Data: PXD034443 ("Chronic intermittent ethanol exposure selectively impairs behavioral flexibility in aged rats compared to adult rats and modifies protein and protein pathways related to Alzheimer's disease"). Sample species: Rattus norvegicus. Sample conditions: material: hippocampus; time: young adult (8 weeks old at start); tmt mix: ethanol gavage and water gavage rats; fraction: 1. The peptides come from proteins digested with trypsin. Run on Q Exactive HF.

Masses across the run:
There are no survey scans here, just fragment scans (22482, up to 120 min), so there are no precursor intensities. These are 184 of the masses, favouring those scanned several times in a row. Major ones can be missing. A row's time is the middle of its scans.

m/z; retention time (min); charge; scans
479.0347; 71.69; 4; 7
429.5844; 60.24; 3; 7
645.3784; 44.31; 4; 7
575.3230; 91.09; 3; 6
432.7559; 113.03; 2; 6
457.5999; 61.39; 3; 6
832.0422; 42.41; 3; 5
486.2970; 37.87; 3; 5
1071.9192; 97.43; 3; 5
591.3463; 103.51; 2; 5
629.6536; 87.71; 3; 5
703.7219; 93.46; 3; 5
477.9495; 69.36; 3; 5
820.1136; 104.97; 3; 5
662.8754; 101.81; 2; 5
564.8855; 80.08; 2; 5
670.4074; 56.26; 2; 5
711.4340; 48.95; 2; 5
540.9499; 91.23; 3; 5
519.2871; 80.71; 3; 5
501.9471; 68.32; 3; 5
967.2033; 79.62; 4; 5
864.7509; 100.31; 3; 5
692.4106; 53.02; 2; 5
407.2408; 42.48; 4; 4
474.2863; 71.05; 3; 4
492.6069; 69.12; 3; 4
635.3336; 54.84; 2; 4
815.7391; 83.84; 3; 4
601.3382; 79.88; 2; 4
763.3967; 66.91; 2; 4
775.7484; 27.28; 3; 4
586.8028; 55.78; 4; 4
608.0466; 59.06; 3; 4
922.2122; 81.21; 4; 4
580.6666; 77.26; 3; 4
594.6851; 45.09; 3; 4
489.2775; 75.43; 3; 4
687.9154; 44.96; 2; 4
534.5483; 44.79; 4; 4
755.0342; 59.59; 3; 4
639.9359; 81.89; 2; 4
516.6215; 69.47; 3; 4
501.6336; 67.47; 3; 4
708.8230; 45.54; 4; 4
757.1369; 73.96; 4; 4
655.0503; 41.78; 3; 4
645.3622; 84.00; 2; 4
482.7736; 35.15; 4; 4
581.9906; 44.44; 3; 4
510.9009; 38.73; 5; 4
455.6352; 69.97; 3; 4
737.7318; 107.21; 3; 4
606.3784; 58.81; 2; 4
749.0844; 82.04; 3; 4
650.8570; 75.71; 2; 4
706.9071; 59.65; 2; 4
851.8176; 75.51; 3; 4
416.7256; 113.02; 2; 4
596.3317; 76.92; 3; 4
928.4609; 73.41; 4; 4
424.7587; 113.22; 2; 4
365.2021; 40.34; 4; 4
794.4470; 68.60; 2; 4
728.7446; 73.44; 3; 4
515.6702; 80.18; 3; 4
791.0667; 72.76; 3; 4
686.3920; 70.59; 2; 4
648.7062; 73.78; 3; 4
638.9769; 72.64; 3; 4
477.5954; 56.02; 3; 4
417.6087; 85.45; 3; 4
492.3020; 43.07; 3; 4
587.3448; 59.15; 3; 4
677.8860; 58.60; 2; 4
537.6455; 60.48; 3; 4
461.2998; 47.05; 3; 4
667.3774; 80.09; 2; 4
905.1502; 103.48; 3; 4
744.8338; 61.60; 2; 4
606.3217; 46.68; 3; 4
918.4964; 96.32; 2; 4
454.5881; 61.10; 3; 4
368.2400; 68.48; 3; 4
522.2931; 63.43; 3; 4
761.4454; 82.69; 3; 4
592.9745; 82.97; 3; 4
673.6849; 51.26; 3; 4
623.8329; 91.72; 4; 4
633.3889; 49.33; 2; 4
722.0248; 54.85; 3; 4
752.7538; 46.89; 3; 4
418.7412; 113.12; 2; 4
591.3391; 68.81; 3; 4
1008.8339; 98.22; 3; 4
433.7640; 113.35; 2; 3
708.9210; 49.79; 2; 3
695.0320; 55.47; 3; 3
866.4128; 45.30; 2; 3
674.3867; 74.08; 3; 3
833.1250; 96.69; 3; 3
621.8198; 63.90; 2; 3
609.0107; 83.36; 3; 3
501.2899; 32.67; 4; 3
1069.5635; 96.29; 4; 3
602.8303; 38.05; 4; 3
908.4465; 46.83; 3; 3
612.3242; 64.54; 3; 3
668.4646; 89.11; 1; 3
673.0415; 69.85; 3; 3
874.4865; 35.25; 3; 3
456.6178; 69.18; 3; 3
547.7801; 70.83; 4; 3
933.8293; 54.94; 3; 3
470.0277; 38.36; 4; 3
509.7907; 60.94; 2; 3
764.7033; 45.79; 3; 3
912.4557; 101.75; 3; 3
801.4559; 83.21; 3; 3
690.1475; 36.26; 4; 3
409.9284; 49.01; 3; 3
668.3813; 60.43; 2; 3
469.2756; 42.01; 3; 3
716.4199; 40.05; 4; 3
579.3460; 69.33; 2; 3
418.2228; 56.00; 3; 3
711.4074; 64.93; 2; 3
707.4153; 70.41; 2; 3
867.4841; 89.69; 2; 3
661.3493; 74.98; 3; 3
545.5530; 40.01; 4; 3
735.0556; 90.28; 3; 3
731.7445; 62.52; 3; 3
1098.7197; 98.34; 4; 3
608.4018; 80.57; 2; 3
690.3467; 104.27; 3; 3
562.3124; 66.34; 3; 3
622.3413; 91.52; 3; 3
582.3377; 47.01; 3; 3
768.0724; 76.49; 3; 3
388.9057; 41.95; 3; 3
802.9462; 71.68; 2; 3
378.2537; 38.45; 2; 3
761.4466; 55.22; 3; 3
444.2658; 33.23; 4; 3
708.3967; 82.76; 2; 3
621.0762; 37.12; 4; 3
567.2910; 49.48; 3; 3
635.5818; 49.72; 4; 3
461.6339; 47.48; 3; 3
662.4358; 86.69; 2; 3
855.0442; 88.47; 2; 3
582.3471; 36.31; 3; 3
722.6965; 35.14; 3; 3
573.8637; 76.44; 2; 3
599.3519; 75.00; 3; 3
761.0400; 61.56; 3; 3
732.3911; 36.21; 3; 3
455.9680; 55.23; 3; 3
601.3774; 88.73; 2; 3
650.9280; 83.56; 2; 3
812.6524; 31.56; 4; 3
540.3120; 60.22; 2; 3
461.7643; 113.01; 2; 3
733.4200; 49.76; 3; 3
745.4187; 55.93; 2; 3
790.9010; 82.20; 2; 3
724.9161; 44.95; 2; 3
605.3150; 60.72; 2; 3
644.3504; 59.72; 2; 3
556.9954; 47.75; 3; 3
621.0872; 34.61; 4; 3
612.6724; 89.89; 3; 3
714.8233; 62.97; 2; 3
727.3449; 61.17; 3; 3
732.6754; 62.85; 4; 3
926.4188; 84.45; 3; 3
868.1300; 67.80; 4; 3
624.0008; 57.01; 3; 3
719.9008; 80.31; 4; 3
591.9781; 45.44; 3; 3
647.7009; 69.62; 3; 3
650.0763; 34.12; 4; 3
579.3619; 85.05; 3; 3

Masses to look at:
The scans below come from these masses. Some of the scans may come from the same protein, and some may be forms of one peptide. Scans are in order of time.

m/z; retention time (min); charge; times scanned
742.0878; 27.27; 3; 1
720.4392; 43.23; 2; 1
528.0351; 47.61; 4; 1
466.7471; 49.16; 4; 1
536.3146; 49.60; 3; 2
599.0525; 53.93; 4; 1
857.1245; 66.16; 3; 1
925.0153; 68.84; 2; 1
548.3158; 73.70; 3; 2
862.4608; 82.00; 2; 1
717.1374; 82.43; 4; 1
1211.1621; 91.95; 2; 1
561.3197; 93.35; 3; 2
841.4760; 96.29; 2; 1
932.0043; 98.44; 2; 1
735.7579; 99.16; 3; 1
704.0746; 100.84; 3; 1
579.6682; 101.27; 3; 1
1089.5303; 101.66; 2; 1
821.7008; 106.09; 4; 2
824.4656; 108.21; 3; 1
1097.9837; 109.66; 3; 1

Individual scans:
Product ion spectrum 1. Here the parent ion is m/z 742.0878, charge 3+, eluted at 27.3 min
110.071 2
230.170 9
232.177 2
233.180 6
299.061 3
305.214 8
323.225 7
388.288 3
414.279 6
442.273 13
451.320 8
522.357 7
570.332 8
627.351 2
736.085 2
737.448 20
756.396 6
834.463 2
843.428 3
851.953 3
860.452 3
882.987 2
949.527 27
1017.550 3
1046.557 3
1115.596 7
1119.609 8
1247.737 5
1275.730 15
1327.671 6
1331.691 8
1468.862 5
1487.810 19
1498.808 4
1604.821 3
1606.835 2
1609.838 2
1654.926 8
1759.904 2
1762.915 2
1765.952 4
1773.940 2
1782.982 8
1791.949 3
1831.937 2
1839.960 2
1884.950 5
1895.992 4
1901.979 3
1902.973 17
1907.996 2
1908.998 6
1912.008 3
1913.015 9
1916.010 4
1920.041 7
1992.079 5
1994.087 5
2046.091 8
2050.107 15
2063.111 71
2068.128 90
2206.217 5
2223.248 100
Rank 1: (tmtpro)-HQGESK(tmtpro)PDSQAK(tmtpro)
How sure: near certain, 99%
Other possibilities: none in contention
Protein: Transcription elongation factor A like 3 (Tceal6, M0RBL8)
Annotation: y1 = 451.32; y2 = 522.36; y4 = 737.45; y6 = 949.53; y8 = 1468.86; y10 = 1654.93; y11 = 1782.98; b1 = 442.27; b2 = 570.33; b3 = 627.35; b4 = 756.40; b5 = 843.43; b6 = 1275.73; b8 = 1487.81; b10 2+ = 851.95; b11 = 1773.94; y5-H2O = 834.46; y11-NH3 = 1765.95; y11-H2O 2+ = 882.99; a1 = 414.28; a6 = 1247.74; precursor-H2O 3+ = 736.09; imm H = 110.07; tag ion = 305.21

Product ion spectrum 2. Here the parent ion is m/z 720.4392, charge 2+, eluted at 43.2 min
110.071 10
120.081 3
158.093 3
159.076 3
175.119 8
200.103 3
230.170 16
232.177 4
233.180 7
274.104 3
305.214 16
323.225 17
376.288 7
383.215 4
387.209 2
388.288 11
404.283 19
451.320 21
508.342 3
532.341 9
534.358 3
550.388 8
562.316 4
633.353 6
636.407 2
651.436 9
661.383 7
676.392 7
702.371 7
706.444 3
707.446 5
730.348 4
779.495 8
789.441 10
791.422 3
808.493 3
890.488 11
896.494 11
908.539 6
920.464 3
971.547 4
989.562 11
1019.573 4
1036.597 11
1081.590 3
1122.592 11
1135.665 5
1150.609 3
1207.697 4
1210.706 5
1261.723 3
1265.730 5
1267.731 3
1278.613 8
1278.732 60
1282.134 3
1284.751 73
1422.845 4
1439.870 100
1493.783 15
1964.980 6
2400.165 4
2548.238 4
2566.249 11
Rank 1: (tmtpro)-VQEQTVK(tmtpro)
How sure: near certain, 99%
Other possibilities: none in contention
Protein: DmX-like protein 1 (Dmxl1, A0A8I5ZU67)
Annotation: y1 = 451.32; y2 = 550.39; y3 = 651.44; y4 = 779.50; y5 = 908.54; y6 = 1036.60; b1 = 404.28; b2 = 532.34; b3 = 661.38; b4 = 789.44; b5 = 890.49; b6 = 989.56; y6-NH3 = 1019.57; b6-H2O = 971.55; a1 = 376.29; precursor = 1439.87; tag ion = 305.21

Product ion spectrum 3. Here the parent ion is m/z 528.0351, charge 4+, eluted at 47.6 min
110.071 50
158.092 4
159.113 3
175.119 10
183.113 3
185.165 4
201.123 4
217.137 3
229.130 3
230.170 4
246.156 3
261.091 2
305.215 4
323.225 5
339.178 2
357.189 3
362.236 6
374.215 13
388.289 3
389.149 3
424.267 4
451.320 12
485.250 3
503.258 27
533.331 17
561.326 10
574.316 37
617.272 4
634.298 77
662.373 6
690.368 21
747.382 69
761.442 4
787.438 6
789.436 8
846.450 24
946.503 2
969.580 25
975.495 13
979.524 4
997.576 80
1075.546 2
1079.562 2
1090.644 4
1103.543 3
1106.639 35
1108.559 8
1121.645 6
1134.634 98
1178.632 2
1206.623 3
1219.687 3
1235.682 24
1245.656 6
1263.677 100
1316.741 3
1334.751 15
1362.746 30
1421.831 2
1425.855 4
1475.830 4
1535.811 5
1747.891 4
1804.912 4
Rank 1: (tmtpro)-GPDGRPLHEVIMEQAR
How sure: near certain, 99%
Other possibilities: none in contention
Protein: Complex I intermediate-associated protein 30, mitochondrial (Ndufaf1, A6HPG9)
Annotation: y1 = 175.12; y2 = 246.16; y3 = 374.22; y4 = 503.26; y5 = 634.30; y6 = 747.38; y7 = 846.45; y8 = 975.50; y13 = 1535.81; y15 = 1747.89; b1 = 362.24; b3 = 574.32; b5 = 787.44; b7 = 997.58; b8 = 1134.63; b9 = 1263.68; b10 = 1362.75; b11 = 1475.83; y1-NH3 = 158.09; y2-NH3 = 229.13; y3-NH3 = 357.19; y4-H2O = 485.25; y5-NH3 = 617.27; b9-H2O = 1245.66; a7 = 969.58; a8 = 1106.64; a9 = 1235.68; a10 = 1334.75; int(ME) = 261.09; int(MEQ) = 389.15; int(GRPL) = 424.27; imm H = 110.07; tag ion = 305.22

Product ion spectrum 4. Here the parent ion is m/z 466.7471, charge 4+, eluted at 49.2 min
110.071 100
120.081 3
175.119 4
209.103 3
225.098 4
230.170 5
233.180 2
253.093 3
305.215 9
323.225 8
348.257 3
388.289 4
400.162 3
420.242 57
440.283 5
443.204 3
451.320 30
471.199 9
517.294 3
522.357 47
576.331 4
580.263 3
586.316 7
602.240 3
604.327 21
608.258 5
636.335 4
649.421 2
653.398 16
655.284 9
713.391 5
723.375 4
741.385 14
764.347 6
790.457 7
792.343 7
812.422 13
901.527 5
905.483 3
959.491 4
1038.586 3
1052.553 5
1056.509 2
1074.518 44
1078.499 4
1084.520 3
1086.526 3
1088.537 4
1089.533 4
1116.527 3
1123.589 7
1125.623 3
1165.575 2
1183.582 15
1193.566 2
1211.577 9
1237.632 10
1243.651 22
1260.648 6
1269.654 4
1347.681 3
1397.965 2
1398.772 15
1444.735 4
Rank 1: (tmtpro)-DPSHAFN(deam)HMAK(tmtpro)
How sure: near certain, 99%
Other possibilities: none in contention
Protein: Enhancer trap locus 4 (Etl4, A0A8I6GEH8)
Annotation: y1 = 451.32; y2 = 522.36; y3 = 653.40; y4 = 790.46; y5 = 905.48; y6 = 1052.55; y7 = 1123.59; y8 = 1260.65; y9 = 1347.68; y10 = 1444.74; b1 = 420.24; b2 = 517.29; b3 = 604.33; b4 = 741.39; b5 = 812.42; b6 = 959.49; b7 = 1074.52; b8 = 1211.58; b3-H2O = 586.32; b4-H2O = 723.38; b7-H2O = 1056.51; b8-H2O = 1193.57; a3 = 576.33; a4 = 713.39; a8 = 1183.58; int(HA) = 209.10; int(SH) = 225.10; int(N(deam)H) = 253.09; int(FN(deam)H) = 400.16; int(SHAF) = 443.20; int(HAFN(deam)) = 471.20; int(PSHAFN(deam)) = 655.28; imm H = 110.07; imm F = 120.08; tag ion = 305.22

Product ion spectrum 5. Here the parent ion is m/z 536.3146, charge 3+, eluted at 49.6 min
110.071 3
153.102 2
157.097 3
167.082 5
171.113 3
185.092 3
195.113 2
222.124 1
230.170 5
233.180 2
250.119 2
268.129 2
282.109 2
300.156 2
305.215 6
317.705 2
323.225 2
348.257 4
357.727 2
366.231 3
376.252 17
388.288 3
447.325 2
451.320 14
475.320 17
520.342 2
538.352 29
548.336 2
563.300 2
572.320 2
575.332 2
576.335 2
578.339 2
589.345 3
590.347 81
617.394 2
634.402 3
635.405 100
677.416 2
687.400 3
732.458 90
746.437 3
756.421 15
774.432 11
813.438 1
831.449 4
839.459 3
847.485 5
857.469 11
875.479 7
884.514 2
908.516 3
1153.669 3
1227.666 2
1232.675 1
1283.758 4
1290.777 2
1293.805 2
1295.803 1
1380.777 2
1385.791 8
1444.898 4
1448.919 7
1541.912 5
Rank 1: (tmtpro)-AVDPSTPPSK(tmtpro)
How sure: near certain, 99%
Other possibilities: none in contention
Protein: Lysophosphatidic acid phosphatase type 6 (Acp6, F6Q1U6)
Annotation: y1 = 451.32; y2 = 538.35; y3 = 635.41; y4 = 732.46; b1 = 376.25; b2 = 475.32; b3 = 590.35; b4 = 687.40; b5 = 774.43; b6 = 875.48; y2-H2O = 520.34; y3-H2O = 617.39; y4-H2O 2+ = 357.73; b5-H2O = 756.42; b6-H2O = 857.47; a1 = 348.26; a2 = 447.33; a5 = 746.44; a6 = 847.49; int(PS-CO) = 157.10; int(PS-H2O) = 167.08; int(PS) = 185.09; int(PP) = 195.11; tag ion = 305.22

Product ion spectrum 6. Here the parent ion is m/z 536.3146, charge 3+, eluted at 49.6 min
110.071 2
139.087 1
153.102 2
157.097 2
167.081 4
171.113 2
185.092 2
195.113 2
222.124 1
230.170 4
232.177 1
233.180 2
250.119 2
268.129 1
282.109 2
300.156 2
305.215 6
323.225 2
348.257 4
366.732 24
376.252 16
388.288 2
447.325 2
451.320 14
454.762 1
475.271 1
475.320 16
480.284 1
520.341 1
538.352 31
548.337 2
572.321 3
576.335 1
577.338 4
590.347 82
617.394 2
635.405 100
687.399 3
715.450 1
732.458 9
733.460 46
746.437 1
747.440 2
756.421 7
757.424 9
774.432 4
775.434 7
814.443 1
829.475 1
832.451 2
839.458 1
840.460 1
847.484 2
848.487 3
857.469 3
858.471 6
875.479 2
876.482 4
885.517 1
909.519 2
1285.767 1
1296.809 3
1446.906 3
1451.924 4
The same precursor as scan 5 and at about the same time. Shared peaks include scan 5's b3, b4, b5, b6, y1, y2, y3 and y4.
Rank 1: (tmtpro)-AVDPSTPPSK(tmtpro)
How sure: near certain, 99%
Other possibilities: none in contention
Protein: Lysophosphatidic acid phosphatase type 6 (Acp6, F6Q1U6)
Annotation: y1 = 451.32; y2 = 538.35; y3 = 635.41; y4 = 732.46; y4 2+ = 366.73; b1 = 376.25; b2 = 475.32; b3 = 590.35; b4 = 687.40; b5 = 774.43; b6 = 875.48; y2-H2O = 520.34; y3-H2O = 617.39; b5-H2O = 756.42; b6-H2O = 857.47; a1 = 348.26; a2 = 447.33; a5 = 746.44; a6 = 847.48; int(PS-CO) = 157.10; int(PS-H2O) = 167.08; int(PS) = 185.09; int(PP) = 195.11; tag ion = 305.22

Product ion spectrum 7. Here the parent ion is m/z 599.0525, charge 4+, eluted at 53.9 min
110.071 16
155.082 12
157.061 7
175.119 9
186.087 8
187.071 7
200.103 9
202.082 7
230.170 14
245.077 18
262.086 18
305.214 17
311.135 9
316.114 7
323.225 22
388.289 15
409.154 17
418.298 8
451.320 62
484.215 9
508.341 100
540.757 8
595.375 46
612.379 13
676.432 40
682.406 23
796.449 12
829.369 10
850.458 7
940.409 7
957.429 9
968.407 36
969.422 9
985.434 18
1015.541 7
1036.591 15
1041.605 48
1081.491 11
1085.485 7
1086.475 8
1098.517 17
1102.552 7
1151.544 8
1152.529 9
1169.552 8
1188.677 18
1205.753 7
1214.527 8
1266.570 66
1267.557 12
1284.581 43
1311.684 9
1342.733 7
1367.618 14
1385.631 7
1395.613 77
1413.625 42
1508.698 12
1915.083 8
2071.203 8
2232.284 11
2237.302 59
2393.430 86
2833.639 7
Rank 1: QAQQERDELADEIANSSGK(tmtpro)
How sure: near certain, 99%
Other possibilities: none in contention
Protein: Myosin-9 (Myh9, Q62812)
Annotation: y1 = 451.32; y2 = 508.34; y3 = 595.38; y4 = 682.41; y5 = 796.45; b2 = 200.10; b8 = 985.43; b9 = 1098.52; b10 = 1169.55; b11 = 1284.58; b12 = 1413.63; y6-NH3 = 850.46; b3-NH3 = 311.14; b8-NH3 = 968.41; b8-H2O 2+ = 484.22; b9-NH3 = 1081.49; b9-H2O 2+ = 540.76; b10-H2O = 1151.54; b10-NH3 = 1152.53; b11-H2O = 1266.57; b11-NH3 = 1267.56; b12-H2O = 1395.61; b13-H2O = 1508.70; a12 = 1385.63; int(AN) = 186.09; int(AD) = 187.07; int(NS) = 202.08; int(DE) = 245.08; int(ADE) = 316.11; tag ion = 305.21

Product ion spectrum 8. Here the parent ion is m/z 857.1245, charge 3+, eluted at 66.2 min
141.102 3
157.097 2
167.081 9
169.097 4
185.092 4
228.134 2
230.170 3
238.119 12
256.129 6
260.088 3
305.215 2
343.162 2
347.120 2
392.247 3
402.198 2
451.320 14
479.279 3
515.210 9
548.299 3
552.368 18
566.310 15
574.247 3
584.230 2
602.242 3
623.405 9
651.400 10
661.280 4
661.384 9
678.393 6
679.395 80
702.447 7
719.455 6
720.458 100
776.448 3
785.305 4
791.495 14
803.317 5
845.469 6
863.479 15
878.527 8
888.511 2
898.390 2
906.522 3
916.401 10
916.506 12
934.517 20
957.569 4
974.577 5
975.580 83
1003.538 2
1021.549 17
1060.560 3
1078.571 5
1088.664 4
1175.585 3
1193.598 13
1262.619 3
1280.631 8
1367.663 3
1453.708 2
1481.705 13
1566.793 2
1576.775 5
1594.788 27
Rank 1: (tmtpro)-SSSLPSASGDSSNLPSAPATK(tmtpro)
How sure: near certain, 99%
Other possibilities: none in contention
Protein: Enhancer trap locus 4 (Etl4, A0A8I6GEH8)
Annotation: y1 = 451.32; y2 = 552.37; y3 = 623.41; y4 = 720.46; y5 = 791.50; y6 = 878.53; y7 = 975.58; y8 = 1088.66; b1 = 392.25; b2 = 479.28; b3 = 566.31; b4 = 679.40; b5 = 776.45; b6 = 863.48; b7 = 934.52; b8 = 1021.55; b9 = 1078.57; b10 = 1193.60; b11 = 1280.63; b12 = 1367.66; b13 = 1481.71; b14 = 1594.79; y4-H2O = 702.45; y7-H2O = 957.57; b3-H2O = 548.30; b4-H2O = 661.38; b6-H2O = 845.47; b7-H2O = 916.51; b8-H2O = 1003.54; b9-H2O = 1060.56; b10-H2O = 1175.59; b11-H2O = 1262.62; b14-H2O = 1576.78; a4 = 651.40; a7 = 906.52; a13 = 1453.71; a14 = 1566.79; int(AP-CO) = 141.10; int(PS-CO) = 157.10; int(PS-H2O) = 167.08; int(AP) = 169.10; int(PS) = 185.09; int(NL) = 228.13; int(PSA-H2O) = 238.12; int(PSA) = 256.13; int(SGD) = 260.09; int(PSAS) = 343.16; int(SGDS) = 347.12; int(SSNL) = 402.20; int(PSASGD) = 515.21; tag ion = 305.22

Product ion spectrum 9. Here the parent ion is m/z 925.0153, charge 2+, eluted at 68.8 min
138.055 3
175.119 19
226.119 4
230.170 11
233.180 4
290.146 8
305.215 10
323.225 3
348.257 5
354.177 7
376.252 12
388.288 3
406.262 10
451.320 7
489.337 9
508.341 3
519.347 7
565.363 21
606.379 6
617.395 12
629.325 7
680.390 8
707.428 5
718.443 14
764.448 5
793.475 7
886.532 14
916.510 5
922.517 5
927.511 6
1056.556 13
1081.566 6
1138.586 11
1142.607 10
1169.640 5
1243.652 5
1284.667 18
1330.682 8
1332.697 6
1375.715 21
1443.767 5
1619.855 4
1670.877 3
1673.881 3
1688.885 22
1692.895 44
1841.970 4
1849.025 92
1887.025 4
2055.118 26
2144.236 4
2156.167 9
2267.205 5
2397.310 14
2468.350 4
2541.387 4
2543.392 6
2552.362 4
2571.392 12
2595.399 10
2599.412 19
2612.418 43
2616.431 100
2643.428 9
Rank 1: (tmtpro)-TLSTGYEIDGGK(tmtpro)
How sure: near certain, 99%
Other possibilities: none in contention
Protein: DmX-like protein 1 (Dmxl1, A0A8I5ZU67)
Annotation: y1 = 451.32; y2 = 508.34; y3 = 565.36; y4 = 680.39; y5 = 793.48; y6 = 922.52; y8 = 1142.61; y9 = 1243.65; y10 = 1330.68; y11 = 1443.77; b1 = 406.26; b2 = 519.35; b3 = 606.38; b4 = 707.43; b5 = 764.45; b6 = 927.51; b7 = 1056.56; b8 = 1169.64; b9 = 1284.67; precursor-NH3 2+ = 916.51; precursor = 1849.03; tag ion = 305.22

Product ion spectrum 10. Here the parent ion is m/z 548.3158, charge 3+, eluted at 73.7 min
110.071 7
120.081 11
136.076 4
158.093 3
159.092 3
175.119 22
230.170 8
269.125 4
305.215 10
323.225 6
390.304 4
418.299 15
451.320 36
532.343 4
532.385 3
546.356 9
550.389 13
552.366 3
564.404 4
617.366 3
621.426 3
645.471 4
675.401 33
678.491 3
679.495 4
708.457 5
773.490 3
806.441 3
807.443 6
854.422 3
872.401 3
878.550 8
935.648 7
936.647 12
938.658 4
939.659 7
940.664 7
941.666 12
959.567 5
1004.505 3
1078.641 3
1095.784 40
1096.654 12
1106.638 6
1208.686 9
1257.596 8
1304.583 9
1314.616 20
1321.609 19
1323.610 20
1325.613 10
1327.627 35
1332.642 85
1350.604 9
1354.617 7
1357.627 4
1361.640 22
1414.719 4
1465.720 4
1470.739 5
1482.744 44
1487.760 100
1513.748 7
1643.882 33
Rank 1: (tmtpro)-LQEMESAVK(tmtpro)
How sure: near certain, 99%
Other possibilities: none in contention
Protein: Myosin-9 (Myh9, Q62812)
Annotation: y1 = 451.32; y2 = 550.39; y3 = 621.43; y4 = 708.46; b1 = 418.30; b2 = 546.36; b3 = 675.40; b4 = 806.44; b6-H2O = 1004.51; a1 = 390.30; tag ion = 305.22

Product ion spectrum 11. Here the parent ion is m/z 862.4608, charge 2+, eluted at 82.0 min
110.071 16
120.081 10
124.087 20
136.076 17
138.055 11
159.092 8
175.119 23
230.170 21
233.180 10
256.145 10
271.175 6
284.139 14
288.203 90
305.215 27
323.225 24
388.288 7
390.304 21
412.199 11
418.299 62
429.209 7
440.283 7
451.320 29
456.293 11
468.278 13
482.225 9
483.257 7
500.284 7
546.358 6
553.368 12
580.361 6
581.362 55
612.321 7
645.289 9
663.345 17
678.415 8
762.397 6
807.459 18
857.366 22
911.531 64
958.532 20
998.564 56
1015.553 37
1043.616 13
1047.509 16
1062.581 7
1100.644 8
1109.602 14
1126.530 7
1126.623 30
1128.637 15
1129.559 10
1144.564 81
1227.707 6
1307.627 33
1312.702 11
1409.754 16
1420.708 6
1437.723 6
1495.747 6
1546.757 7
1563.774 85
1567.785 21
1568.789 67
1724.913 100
Rank 1: not identified

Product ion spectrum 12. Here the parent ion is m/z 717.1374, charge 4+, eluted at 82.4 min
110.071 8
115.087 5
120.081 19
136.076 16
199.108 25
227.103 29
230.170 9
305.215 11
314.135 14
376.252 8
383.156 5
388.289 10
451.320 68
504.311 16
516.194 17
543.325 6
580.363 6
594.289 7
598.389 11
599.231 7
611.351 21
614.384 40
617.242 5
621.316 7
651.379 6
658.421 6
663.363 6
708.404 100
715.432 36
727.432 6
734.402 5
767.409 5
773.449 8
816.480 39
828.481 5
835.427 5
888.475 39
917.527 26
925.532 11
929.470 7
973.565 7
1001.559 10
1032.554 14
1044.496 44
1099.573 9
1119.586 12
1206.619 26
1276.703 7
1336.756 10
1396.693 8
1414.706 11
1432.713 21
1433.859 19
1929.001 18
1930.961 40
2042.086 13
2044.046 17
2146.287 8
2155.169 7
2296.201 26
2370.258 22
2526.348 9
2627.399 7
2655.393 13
Rank 1: (tmtpro)-AQFDYDPQK(tmtpro)DDLIPC(cam)K(tmtpro)
How sure: near certain, 99%
Other possibilities: none in contention
Protein: 55 kDa erythrocyte membrane protein (Mpp1, Q6F6B2)
Annotation: y1 = 451.32; y2 = 611.35; y3 = 708.40; b1 = 376.25; b2 = 504.31; b3 = 651.38; b5 = 929.47; b6 = 1044.50; y13-NH3 2+ = 1099.57; b14-NH3 2+ = 1119.59; int(PQK(tmtpro)) = 658.42; int(K(tmtpro)DD) = 663.36; int(DPQK(tmtpro)) = 773.45; int(PQK(tmtpro)DD) = 888.48; int(PQK(tmtpro)DDL) = 1001.56; imm F = 120.08; imm Y = 136.08; tag ion = 305.22

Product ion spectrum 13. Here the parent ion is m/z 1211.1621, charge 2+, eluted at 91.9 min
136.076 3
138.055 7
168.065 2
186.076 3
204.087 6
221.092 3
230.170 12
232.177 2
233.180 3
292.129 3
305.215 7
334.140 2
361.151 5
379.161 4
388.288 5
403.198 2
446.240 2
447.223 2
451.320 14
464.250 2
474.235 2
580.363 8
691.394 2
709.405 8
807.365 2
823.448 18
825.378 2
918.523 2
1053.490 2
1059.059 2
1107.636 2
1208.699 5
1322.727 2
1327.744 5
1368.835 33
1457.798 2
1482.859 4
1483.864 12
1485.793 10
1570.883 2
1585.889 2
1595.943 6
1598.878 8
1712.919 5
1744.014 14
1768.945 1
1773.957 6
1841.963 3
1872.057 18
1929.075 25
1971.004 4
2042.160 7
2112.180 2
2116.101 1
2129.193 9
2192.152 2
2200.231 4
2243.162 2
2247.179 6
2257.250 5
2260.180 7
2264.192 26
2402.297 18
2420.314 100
Rank 1: YGASIGEFIDK(tmtpro)LNEEK(tmtpro)
How sure: near certain, 99%
Other possibilities: none in contention
Protein: ATP synthase peripheral stalk subunit b, mitochondrial (Atp5pb, P19511)
Annotation: y1 = 451.32; y2 = 580.36; y3 = 709.41; y4 = 823.45; y6 = 1368.84; y7 = 1483.86; y9 = 1744.01; b2 = 221.09; b3 = 292.13; b4 = 379.16; b8 = 825.38; b10 = 1053.49; b11 = 1485.79; b12 = 1598.88; b13 = 1712.92; b14 = 1841.96; b15 = 1971.00; y3-H2O = 691.39; y5-H2O = 918.52; y13-H2O = 2112.18; b4-H2O = 361.15; b5-H2O = 474.24; b8-H2O = 807.37; a11 = 1457.80; a12 = 1570.88; int(GEF) = 334.14; int(IGEF) = 447.22; imm Y = 136.08; tag ion = 305.22

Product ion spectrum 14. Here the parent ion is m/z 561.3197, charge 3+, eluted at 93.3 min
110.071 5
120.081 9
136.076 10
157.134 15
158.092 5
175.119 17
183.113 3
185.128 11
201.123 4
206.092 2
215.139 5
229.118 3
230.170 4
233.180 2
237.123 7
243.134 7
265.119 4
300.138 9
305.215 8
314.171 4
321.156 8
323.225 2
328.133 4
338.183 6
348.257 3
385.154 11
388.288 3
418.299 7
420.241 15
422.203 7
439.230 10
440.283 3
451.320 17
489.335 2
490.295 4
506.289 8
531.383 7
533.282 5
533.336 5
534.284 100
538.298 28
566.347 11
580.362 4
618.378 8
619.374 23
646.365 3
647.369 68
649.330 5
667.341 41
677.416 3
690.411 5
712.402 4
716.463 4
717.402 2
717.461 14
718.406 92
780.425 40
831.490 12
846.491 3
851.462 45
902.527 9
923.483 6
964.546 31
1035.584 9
Rank 1: (tmtpro)-N(deam)NIALALEVTYR
How sure: very likely, 95%
Other possibilities: none in contention
Protein: ATP synthase peripheral stalk subunit b, mitochondrial (Atp5pb, P19511)
Annotation: y1 = 175.12; y2 = 338.18; y3 = 439.23; y4 = 538.30; y5 = 667.34; y6 = 780.43; y7 = 851.46; y8 = 964.55; y9 = 1035.58; b1 = 420.24; b2 = 534.28; b3 = 647.37; b4 = 718.41; b5 = 831.49; b6 = 902.53; y1-NH3 = 158.09; y2-NH3 = 321.16; y3-NH3 = 422.20; y5-H2O = 649.33; a2 = 506.29; a3 = 619.37; a4 = 690.41; int(IA-CO) = 157.13; int(VT-H2O) = 183.11; int(IA) = 185.13; int(VT) = 201.12; int(LE-CO) = 215.14; int(EV) = 229.12; int(TY-CO) = 237.12; int(LE) = 243.13; int(TY) = 265.12; int(ALE) = 314.17; imm Y = 136.08; tag ion = 305.22

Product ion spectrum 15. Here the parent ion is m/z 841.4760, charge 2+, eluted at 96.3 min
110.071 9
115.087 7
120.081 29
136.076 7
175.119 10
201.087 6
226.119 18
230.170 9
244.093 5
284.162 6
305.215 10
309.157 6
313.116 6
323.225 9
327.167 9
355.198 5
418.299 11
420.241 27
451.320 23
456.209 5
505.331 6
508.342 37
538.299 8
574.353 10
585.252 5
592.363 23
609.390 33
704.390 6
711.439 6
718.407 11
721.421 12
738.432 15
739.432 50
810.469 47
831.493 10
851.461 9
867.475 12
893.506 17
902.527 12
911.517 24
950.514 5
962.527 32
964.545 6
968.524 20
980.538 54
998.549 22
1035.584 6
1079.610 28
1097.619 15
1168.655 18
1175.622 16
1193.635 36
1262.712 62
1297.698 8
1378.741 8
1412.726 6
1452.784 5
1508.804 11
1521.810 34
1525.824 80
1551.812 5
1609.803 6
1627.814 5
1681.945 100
The same neutral mass as scan 14, at another charge, but 3 min later. Shared peaks include that scan's b4, b5, b6, y1, y4, y7, y8 and y9.
Rank 1: (tmtpro)-N(deam)NIALALEVTYR
How sure: very likely, 85%
Other possibilities: other (long shot, 15%)
Protein: ATP synthase peripheral stalk subunit b, mitochondrial (Atp5pb, P19511)
Annotation: y1 = 175.12; y4 = 538.30; y7 = 851.46; y8 = 964.55; y9 = 1035.58; y11 = 1262.71; b1 = 420.24; b4 = 718.41; b5 = 831.49; b6 = 902.53; precursor = 1681.95; imm Y = 136.08; tag ion = 305.22

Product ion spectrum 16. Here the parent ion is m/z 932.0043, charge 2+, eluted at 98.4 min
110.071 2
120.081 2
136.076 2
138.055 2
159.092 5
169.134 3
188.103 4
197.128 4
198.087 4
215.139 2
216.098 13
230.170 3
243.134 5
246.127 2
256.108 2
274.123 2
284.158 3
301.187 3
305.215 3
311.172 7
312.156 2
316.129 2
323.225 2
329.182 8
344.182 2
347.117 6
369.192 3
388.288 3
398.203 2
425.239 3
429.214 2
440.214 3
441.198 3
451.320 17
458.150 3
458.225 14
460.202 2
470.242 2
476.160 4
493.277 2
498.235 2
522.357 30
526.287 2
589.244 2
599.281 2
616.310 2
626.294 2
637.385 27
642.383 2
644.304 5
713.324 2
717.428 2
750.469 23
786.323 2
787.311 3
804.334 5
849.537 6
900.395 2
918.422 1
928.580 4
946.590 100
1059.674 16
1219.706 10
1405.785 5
Rank 1: no reliable match

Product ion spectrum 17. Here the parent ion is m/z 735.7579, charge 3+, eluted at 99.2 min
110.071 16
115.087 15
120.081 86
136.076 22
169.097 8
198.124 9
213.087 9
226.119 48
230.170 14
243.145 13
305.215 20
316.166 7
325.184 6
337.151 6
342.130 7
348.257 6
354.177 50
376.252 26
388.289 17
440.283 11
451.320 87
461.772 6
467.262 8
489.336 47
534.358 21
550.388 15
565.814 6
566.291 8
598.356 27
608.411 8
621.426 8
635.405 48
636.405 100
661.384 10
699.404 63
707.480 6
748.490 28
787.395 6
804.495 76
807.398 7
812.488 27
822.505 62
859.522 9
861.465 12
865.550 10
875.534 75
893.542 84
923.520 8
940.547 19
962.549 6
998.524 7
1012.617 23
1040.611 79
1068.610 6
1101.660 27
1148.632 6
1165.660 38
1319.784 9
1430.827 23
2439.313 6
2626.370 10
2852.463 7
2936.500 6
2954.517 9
Rank 1: (tmtpro)-ALFVSAFPQQLTM(ox)K(tmtpro)
How sure: near certain, 99%
Other possibilities: none in contention
Protein: Enhancer trap locus 4 (Etl4, A0A8I6GEH8)
Annotation: y1 = 451.32; y2 = 598.36; y3 = 699.40; y4 = 812.49; y5 = 940.55; y6 = 1068.61; y7 = 1165.66; b1 = 376.25; b2 = 489.34; b3 = 636.41; b5 = 822.51; b6 = 893.54; b7 = 1040.61; y2-CH4SO = 534.36; y3-CH4SO = 635.41; y4-CH4SO = 748.49; y5-NH3 = 923.52; y5-H2O 2+ = 461.77; y7-CH4SO = 1101.66; y7-NH3 = 1148.63; b5-H2O = 804.50; b6-H2O = 875.53; a1 = 348.26; a3 = 608.41; a6 = 865.55; a7 = 1012.62; int(PQ-CO) = 198.12; int(PQ) = 226.12; int(AFP) = 316.17; int(PQQ) = 354.18; int(PQQL) = 467.26; imm F = 120.08; tag ion = 305.22

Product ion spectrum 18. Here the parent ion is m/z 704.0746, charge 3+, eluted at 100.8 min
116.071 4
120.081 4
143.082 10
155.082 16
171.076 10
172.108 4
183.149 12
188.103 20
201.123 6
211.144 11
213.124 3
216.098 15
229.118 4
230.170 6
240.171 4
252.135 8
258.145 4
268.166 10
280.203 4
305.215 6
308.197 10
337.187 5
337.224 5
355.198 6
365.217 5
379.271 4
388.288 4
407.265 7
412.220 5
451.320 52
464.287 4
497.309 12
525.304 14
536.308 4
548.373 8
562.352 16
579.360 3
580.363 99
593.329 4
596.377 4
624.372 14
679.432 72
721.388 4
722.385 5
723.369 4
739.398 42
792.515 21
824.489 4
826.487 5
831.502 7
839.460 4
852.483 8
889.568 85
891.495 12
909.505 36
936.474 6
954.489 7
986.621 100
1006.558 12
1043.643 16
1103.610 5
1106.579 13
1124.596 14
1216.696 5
Rank 1: NTPGLSGLVDLGPPLVEK(tmtpro)
How sure: near certain, 99%
Other possibilities: none in contention
Protein: Enhancer trap locus 4 (Etl4, A0A8I6GEH8)
Annotation: y1 = 451.32; y2 = 580.36; y3 = 679.43; y4 = 792.52; y5 = 889.57; y6 = 986.62; y7 = 1043.64; b2 = 216.10; b9 = 839.46; b10 = 954.49; b12 = 1124.60; y2-H2O = 562.35; b8-H2O = 722.39; b8-NH3 = 723.37; b10-H2O = 936.47; b12-H2O = 1106.58; a2 = 188.10; int(PG) = 155.08; int(PL-CO) = 183.15; int(LS) = 201.12; int(PL) = 211.14; int(DL) = 229.12; int(GPP) = 252.14; int(GLS) = 258.15; int(PGL) = 268.17; int(PPL) = 308.20; int(PGLS) = 355.20; int(LGPP) = 365.22; int(PPLV) = 407.27; int(PGLSG) = 412.22; int(PGLSGL) = 525.30; int(PPLVE) = 536.31; tag ion = 305.22

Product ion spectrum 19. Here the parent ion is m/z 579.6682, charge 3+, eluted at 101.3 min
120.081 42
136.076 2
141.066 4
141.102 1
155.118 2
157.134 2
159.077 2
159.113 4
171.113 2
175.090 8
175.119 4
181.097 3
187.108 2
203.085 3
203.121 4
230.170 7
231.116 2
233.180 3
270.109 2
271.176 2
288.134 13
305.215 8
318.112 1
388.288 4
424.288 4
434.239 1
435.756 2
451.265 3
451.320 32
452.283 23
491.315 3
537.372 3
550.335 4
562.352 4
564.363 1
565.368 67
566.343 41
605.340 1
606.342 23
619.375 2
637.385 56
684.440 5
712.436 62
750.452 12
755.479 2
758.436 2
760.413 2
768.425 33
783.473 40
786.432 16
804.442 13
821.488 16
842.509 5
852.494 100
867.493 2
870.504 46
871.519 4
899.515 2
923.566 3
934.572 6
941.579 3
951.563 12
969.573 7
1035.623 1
Rank 1: (tmtpro)-FLFASVMADK(tmtpro)
How sure: near certain, 99%
Other possibilities: none in contention
Protein: Sortilin (Sort1, O54861)
Annotation: y1 = 451.32; y2 = 566.34; y3 = 637.39; y4 = 768.43; y5 = 867.49; b1 = 452.28; b2 = 565.37; b3 = 712.44; b4 = 783.47; b5 = 870.50; b6 = 969.57; y3-H2O = 619.38; b5-H2O = 852.49; b6-H2O = 951.56; a1 = 424.29; a2 = 537.37; a3 = 684.44; a4 = 755.48; a5 = 842.51; a6 = 941.58; int(AS-H2O) = 141.07; int(AS) = 159.08; int(SV-CO) = 159.11; int(MA-CO) = 175.09; int(SV) = 187.11; int(MA) = 203.09; int(VM-CO) = 203.12; int(VM) = 231.12; int(MAD) = 318.11; imm F = 120.08; tag ion = 305.22

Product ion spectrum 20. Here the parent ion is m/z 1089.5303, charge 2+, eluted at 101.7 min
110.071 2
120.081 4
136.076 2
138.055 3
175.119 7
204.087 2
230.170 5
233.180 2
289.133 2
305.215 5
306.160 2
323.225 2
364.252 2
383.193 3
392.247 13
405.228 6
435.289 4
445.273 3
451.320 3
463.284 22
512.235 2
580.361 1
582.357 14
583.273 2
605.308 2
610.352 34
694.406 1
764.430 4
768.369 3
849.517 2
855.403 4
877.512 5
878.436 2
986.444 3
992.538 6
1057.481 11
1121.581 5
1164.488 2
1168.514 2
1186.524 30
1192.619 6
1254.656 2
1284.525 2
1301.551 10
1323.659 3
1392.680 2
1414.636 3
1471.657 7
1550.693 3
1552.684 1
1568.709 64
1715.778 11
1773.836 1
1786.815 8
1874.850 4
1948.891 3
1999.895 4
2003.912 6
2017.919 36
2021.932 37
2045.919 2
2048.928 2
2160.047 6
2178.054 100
Rank 1: (tmtpro)-SAFPGIDEAMSYAEVMR
How sure: near certain, 99%
Other possibilities: none in contention
Protein: ATPase Get3 (Get3, G3V9T7)
Annotation: y1 = 175.12; y2 = 306.16; y3 = 405.23; y5 = 605.31; y6 = 768.37; y7 = 855.40; y8 = 986.44; y9 = 1057.48; y10 = 1186.52; y11 = 1301.55; y12 = 1414.64; y13 = 1471.66; y14 = 1568.71; y15 = 1715.78; y16 = 1786.82; b1 = 392.25; b2 = 463.28; b3 = 610.35; b5 = 764.43; b6 = 877.51; b7 = 992.54; b8 = 1121.58; b9 = 1192.62; b10 = 1323.66; b14 = 1773.84; y2-NH3 = 289.13; y10-H2O = 1168.51; y11-NH3 = 1284.53; y14-H2O = 1550.69; b2-H2O = 445.27; b11-H2O = 1392.68; a1 = 364.25; a2 = 435.29; a3 = 582.36; a6 = 849.52; precursor = 2178.05; int(PGID) = 383.19; int(PGIDE) = 512.24; int(PGIDEA) = 583.27; imm F = 120.08; imm Y = 136.08; tag ion = 305.22

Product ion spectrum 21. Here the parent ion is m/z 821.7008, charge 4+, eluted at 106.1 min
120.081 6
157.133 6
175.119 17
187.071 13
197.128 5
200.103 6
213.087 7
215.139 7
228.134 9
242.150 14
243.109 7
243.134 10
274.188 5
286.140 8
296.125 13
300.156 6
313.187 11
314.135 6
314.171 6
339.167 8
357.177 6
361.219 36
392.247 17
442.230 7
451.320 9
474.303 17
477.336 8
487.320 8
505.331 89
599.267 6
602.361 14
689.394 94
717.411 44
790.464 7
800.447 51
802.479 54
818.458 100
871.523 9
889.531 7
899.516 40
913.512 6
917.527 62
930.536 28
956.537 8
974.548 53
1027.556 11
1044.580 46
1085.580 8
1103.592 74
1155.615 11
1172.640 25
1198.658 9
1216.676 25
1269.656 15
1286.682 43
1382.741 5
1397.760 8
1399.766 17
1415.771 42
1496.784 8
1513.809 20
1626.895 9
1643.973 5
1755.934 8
Rank 1: (tmtpro)-SIPDTVGELQAIELNLNQNQISQISVR
How sure: near certain, 99%
Other possibilities: none in contention
Protein: Leucine-rich repeat-containing protein 57 (Lrrc57, Q5FVI3)
Annotation: y1 = 175.12; y2 = 274.19; y3 = 361.22; y4 = 474.30; y5 = 602.36; y6 = 689.39; y7 = 802.48; y8 = 930.54; y9 = 1044.58; y10 = 1172.64; y11 = 1286.68; y12 = 1399.77; y13 = 1513.81; y14 = 1626.90; y15 = 1755.93; y20 2+ = 1155.62; b1 = 392.25; b2 = 505.33; b4 = 717.41; b5 = 818.46; b6 = 917.53; b7 = 974.55; b8 = 1103.59; b9 = 1216.68; b11 = 1415.77; y8-NH3 = 913.51; y9-NH3 = 1027.56; y11-NH3 = 1269.66; y12-NH3 = 1382.74; y13-NH3 = 1496.78; b2-H2O = 487.32; b5-H2O = 800.45; b6-H2O = 899.52; b7-H2O = 956.54; b8-H2O = 1085.58; b9-H2O = 1198.66; b11-H2O = 1397.76; a2 = 477.34; a5 = 790.46; a6 = 889.53; int(GE) = 187.07; int(QA) = 200.10; int(PD) = 213.09; int(EL-CO) = 215.14; int(LN) = 228.13; int(LQ) = 242.15; int(NQ) = 243.11; int(EL) = 243.13; int(VGE) = 286.14; int(PDT-H2O) = 296.13; int(GEL) = 300.16; int(LQA) = 313.19; int(PDT) = 314.14; int(AIE) = 314.17; int(ELN-H2O) = 339.17; int(ELN) = 357.18; int(ELQA) = 442.23; int(PDTVGE) = 599.27

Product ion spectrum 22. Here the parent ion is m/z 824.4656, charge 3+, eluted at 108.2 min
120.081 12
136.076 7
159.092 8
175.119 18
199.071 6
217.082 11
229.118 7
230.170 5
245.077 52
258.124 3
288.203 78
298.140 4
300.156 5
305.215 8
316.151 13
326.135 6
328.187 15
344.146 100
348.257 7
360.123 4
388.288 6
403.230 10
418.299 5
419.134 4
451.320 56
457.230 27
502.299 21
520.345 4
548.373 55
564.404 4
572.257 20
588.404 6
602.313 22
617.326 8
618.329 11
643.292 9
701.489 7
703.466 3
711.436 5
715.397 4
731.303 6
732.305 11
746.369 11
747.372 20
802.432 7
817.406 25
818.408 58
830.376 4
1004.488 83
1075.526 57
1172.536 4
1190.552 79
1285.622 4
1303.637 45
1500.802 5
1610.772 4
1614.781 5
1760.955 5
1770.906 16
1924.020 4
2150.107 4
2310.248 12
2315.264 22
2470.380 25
Rank 1: (tmtpro)-LGLIPEEFFQFLYPK(tmtpro) with a sodium ion in place of a proton (+21.982 Da) (unlocalised)
How sure: very likely, 90%
Other possibilities: none in contention
Protein: ATP synthase peripheral stalk subunit b, mitochondrial (Atp5pb, P19511)
Annotation: y1 = 451.32; y2 = 548.37; y3 = 711.44; y11 = 1770.91; b1 = 418.30; b3 = 588.40; b4 = 701.49; b10 = 1500.80; b12 = 1760.96; b13 = 1924.02; imm F = 120.08; imm Y = 136.08; tag ion = 305.22

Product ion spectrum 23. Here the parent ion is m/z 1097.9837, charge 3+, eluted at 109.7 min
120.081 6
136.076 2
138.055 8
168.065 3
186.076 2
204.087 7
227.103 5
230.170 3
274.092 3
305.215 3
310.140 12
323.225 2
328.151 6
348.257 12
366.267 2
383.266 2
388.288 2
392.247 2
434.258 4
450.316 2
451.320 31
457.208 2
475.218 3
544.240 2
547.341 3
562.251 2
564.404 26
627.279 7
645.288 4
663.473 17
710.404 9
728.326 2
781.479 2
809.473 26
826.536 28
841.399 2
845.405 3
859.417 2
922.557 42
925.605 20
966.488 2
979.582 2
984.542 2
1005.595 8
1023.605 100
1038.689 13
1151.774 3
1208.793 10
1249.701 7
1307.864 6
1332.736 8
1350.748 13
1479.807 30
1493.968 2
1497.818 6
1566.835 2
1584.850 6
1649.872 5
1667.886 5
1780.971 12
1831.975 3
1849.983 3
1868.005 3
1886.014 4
Rank 1: (tmtpro)-EIYVITPETFSTISVVGLIVYVIK(tmtpro)
How sure: near certain, 99%
Other possibilities: none in contention
Protein: ATP synthase peripheral stalk subunit b, mitochondrial (Atp5pb, P19511)
Annotation: y1 = 451.32; y2 = 564.40; y3 = 663.47; y4 = 826.54; y5 = 925.61; y6 = 1038.69; y7 = 1151.77; y8 = 1208.79; y9 = 1307.86; y11 = 1493.97; b1 = 434.26; b2 = 547.34; b3 = 710.40; b4 = 809.47; b5 = 922.56; b6 = 1023.61; b8 = 1249.70; b9 = 1350.75; b10 = 1497.82; b11 = 1584.85; b14 = 1886.01; b6-H2O = 1005.60; b9-H2O = 1332.74; b10-H2O = 1479.81; b11-H2O = 1566.84; b12-H2O = 1667.89; b13-H2O = 1780.97; b14-H2O = 1868.01; a4 = 781.48; int(PE) = 227.10; int(TPE-H2O) = 310.14; int(TPE) = 328.15; int(VGLI) = 383.27; int(PETF) = 475.22; int(PETFS) = 562.25; imm F = 120.08; imm Y = 136.08; tag ion = 305.22

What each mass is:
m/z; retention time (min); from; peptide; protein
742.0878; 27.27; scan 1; (tmtpro)-HQGESK(tmtpro)PDSQAK(tmtpro); Tceal6
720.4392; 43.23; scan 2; (tmtpro)-VQEQTVK(tmtpro); Dmxl1
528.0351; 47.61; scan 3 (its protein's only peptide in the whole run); (tmtpro)-GPDGRPLHEVIMEQAR; Ndufaf1 (rests on one peptide)
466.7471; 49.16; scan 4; (tmtpro)-DPSHAFN(deam)HMAK(tmtpro); Etl4
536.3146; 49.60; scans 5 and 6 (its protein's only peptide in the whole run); (tmtpro)-AVDPSTPPSK(tmtpro); Acp6 (rests on one peptide)
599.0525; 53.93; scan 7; QAQQERDELADEIANSSGK(tmtpro); Myh9
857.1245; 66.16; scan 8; (tmtpro)-SSSLPSASGDSSNLPSAPATK(tmtpro); Etl4
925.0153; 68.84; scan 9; (tmtpro)-TLSTGYEIDGGK(tmtpro); Dmxl1
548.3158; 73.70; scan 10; (tmtpro)-LQEMESAVK(tmtpro); Myh9
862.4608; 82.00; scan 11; unknown; -
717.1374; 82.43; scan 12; (tmtpro)-AQFDYDPQK(tmtpro)DDLIPC(cam)K(tmtpro); Mpp1
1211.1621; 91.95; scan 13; YGASIGEFIDK(tmtpro)LNEEK(tmtpro); Atp5pb
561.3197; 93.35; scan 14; (tmtpro)-N(deam)NIALALEVTYR; Atp5pb
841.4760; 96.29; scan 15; (tmtpro)-N(deam)NIALALEVTYR; Atp5pb
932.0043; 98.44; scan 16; unknown; -
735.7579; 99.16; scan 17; (tmtpro)-ALFVSAFPQQLTM(ox)K(tmtpro); Etl4
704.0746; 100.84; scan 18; NTPGLSGLVDLGPPLVEK(tmtpro); Etl4
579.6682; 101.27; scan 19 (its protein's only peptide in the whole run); (tmtpro)-FLFASVMADK(tmtpro); Sort1 (rests on one peptide)
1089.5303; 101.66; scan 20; (tmtpro)-SAFPGIDEAMSYAEVMR; Get3
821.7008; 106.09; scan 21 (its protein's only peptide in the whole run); (tmtpro)-SIPDTVGELQAIELNLNQNQISQISVR; Lrrc57 (rests on one peptide)
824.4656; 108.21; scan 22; (tmtpro)-LGLIPEEFFQFLYPK(tmtpro) plus a sodium ion in place of a proton (+21.982 Da), site not determined; Atp5pb
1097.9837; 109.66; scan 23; (tmtpro)-EIYVITPETFSTISVVGLIVYVIK(tmtpro); Atp5pb

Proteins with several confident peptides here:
- Scans 2 and 9: 2 peptides of DmX-like protein 1 (Dmxl1, A0A8I5ZU67). These scans cover residues 1171-1177 and 2039-2050 of its 3064 residues.
- Scans 4, 8, 17 and 18: 4 peptides of Enhancer trap locus 4 (Etl4, A0A8I6GEH8). These scans cover residues 264-277, 317-327, 578-595 and 1861-1881 of its 1992 residues.
- Scans 7 and 10: 2 peptides of Myosin-9 (Myh9, Q62812). These scans cover residues 1699-1717 and 1795-1803 of its 1961 residues.
- Scans 13, 14, 15, 22 and 23: 4 peptides of ATP synthase peripheral stalk subunit b, mitochondrial (Atp5pb, P19511). These scans cover residues 56-70, 91-114, 116-131 and 172-183 of its 256 residues.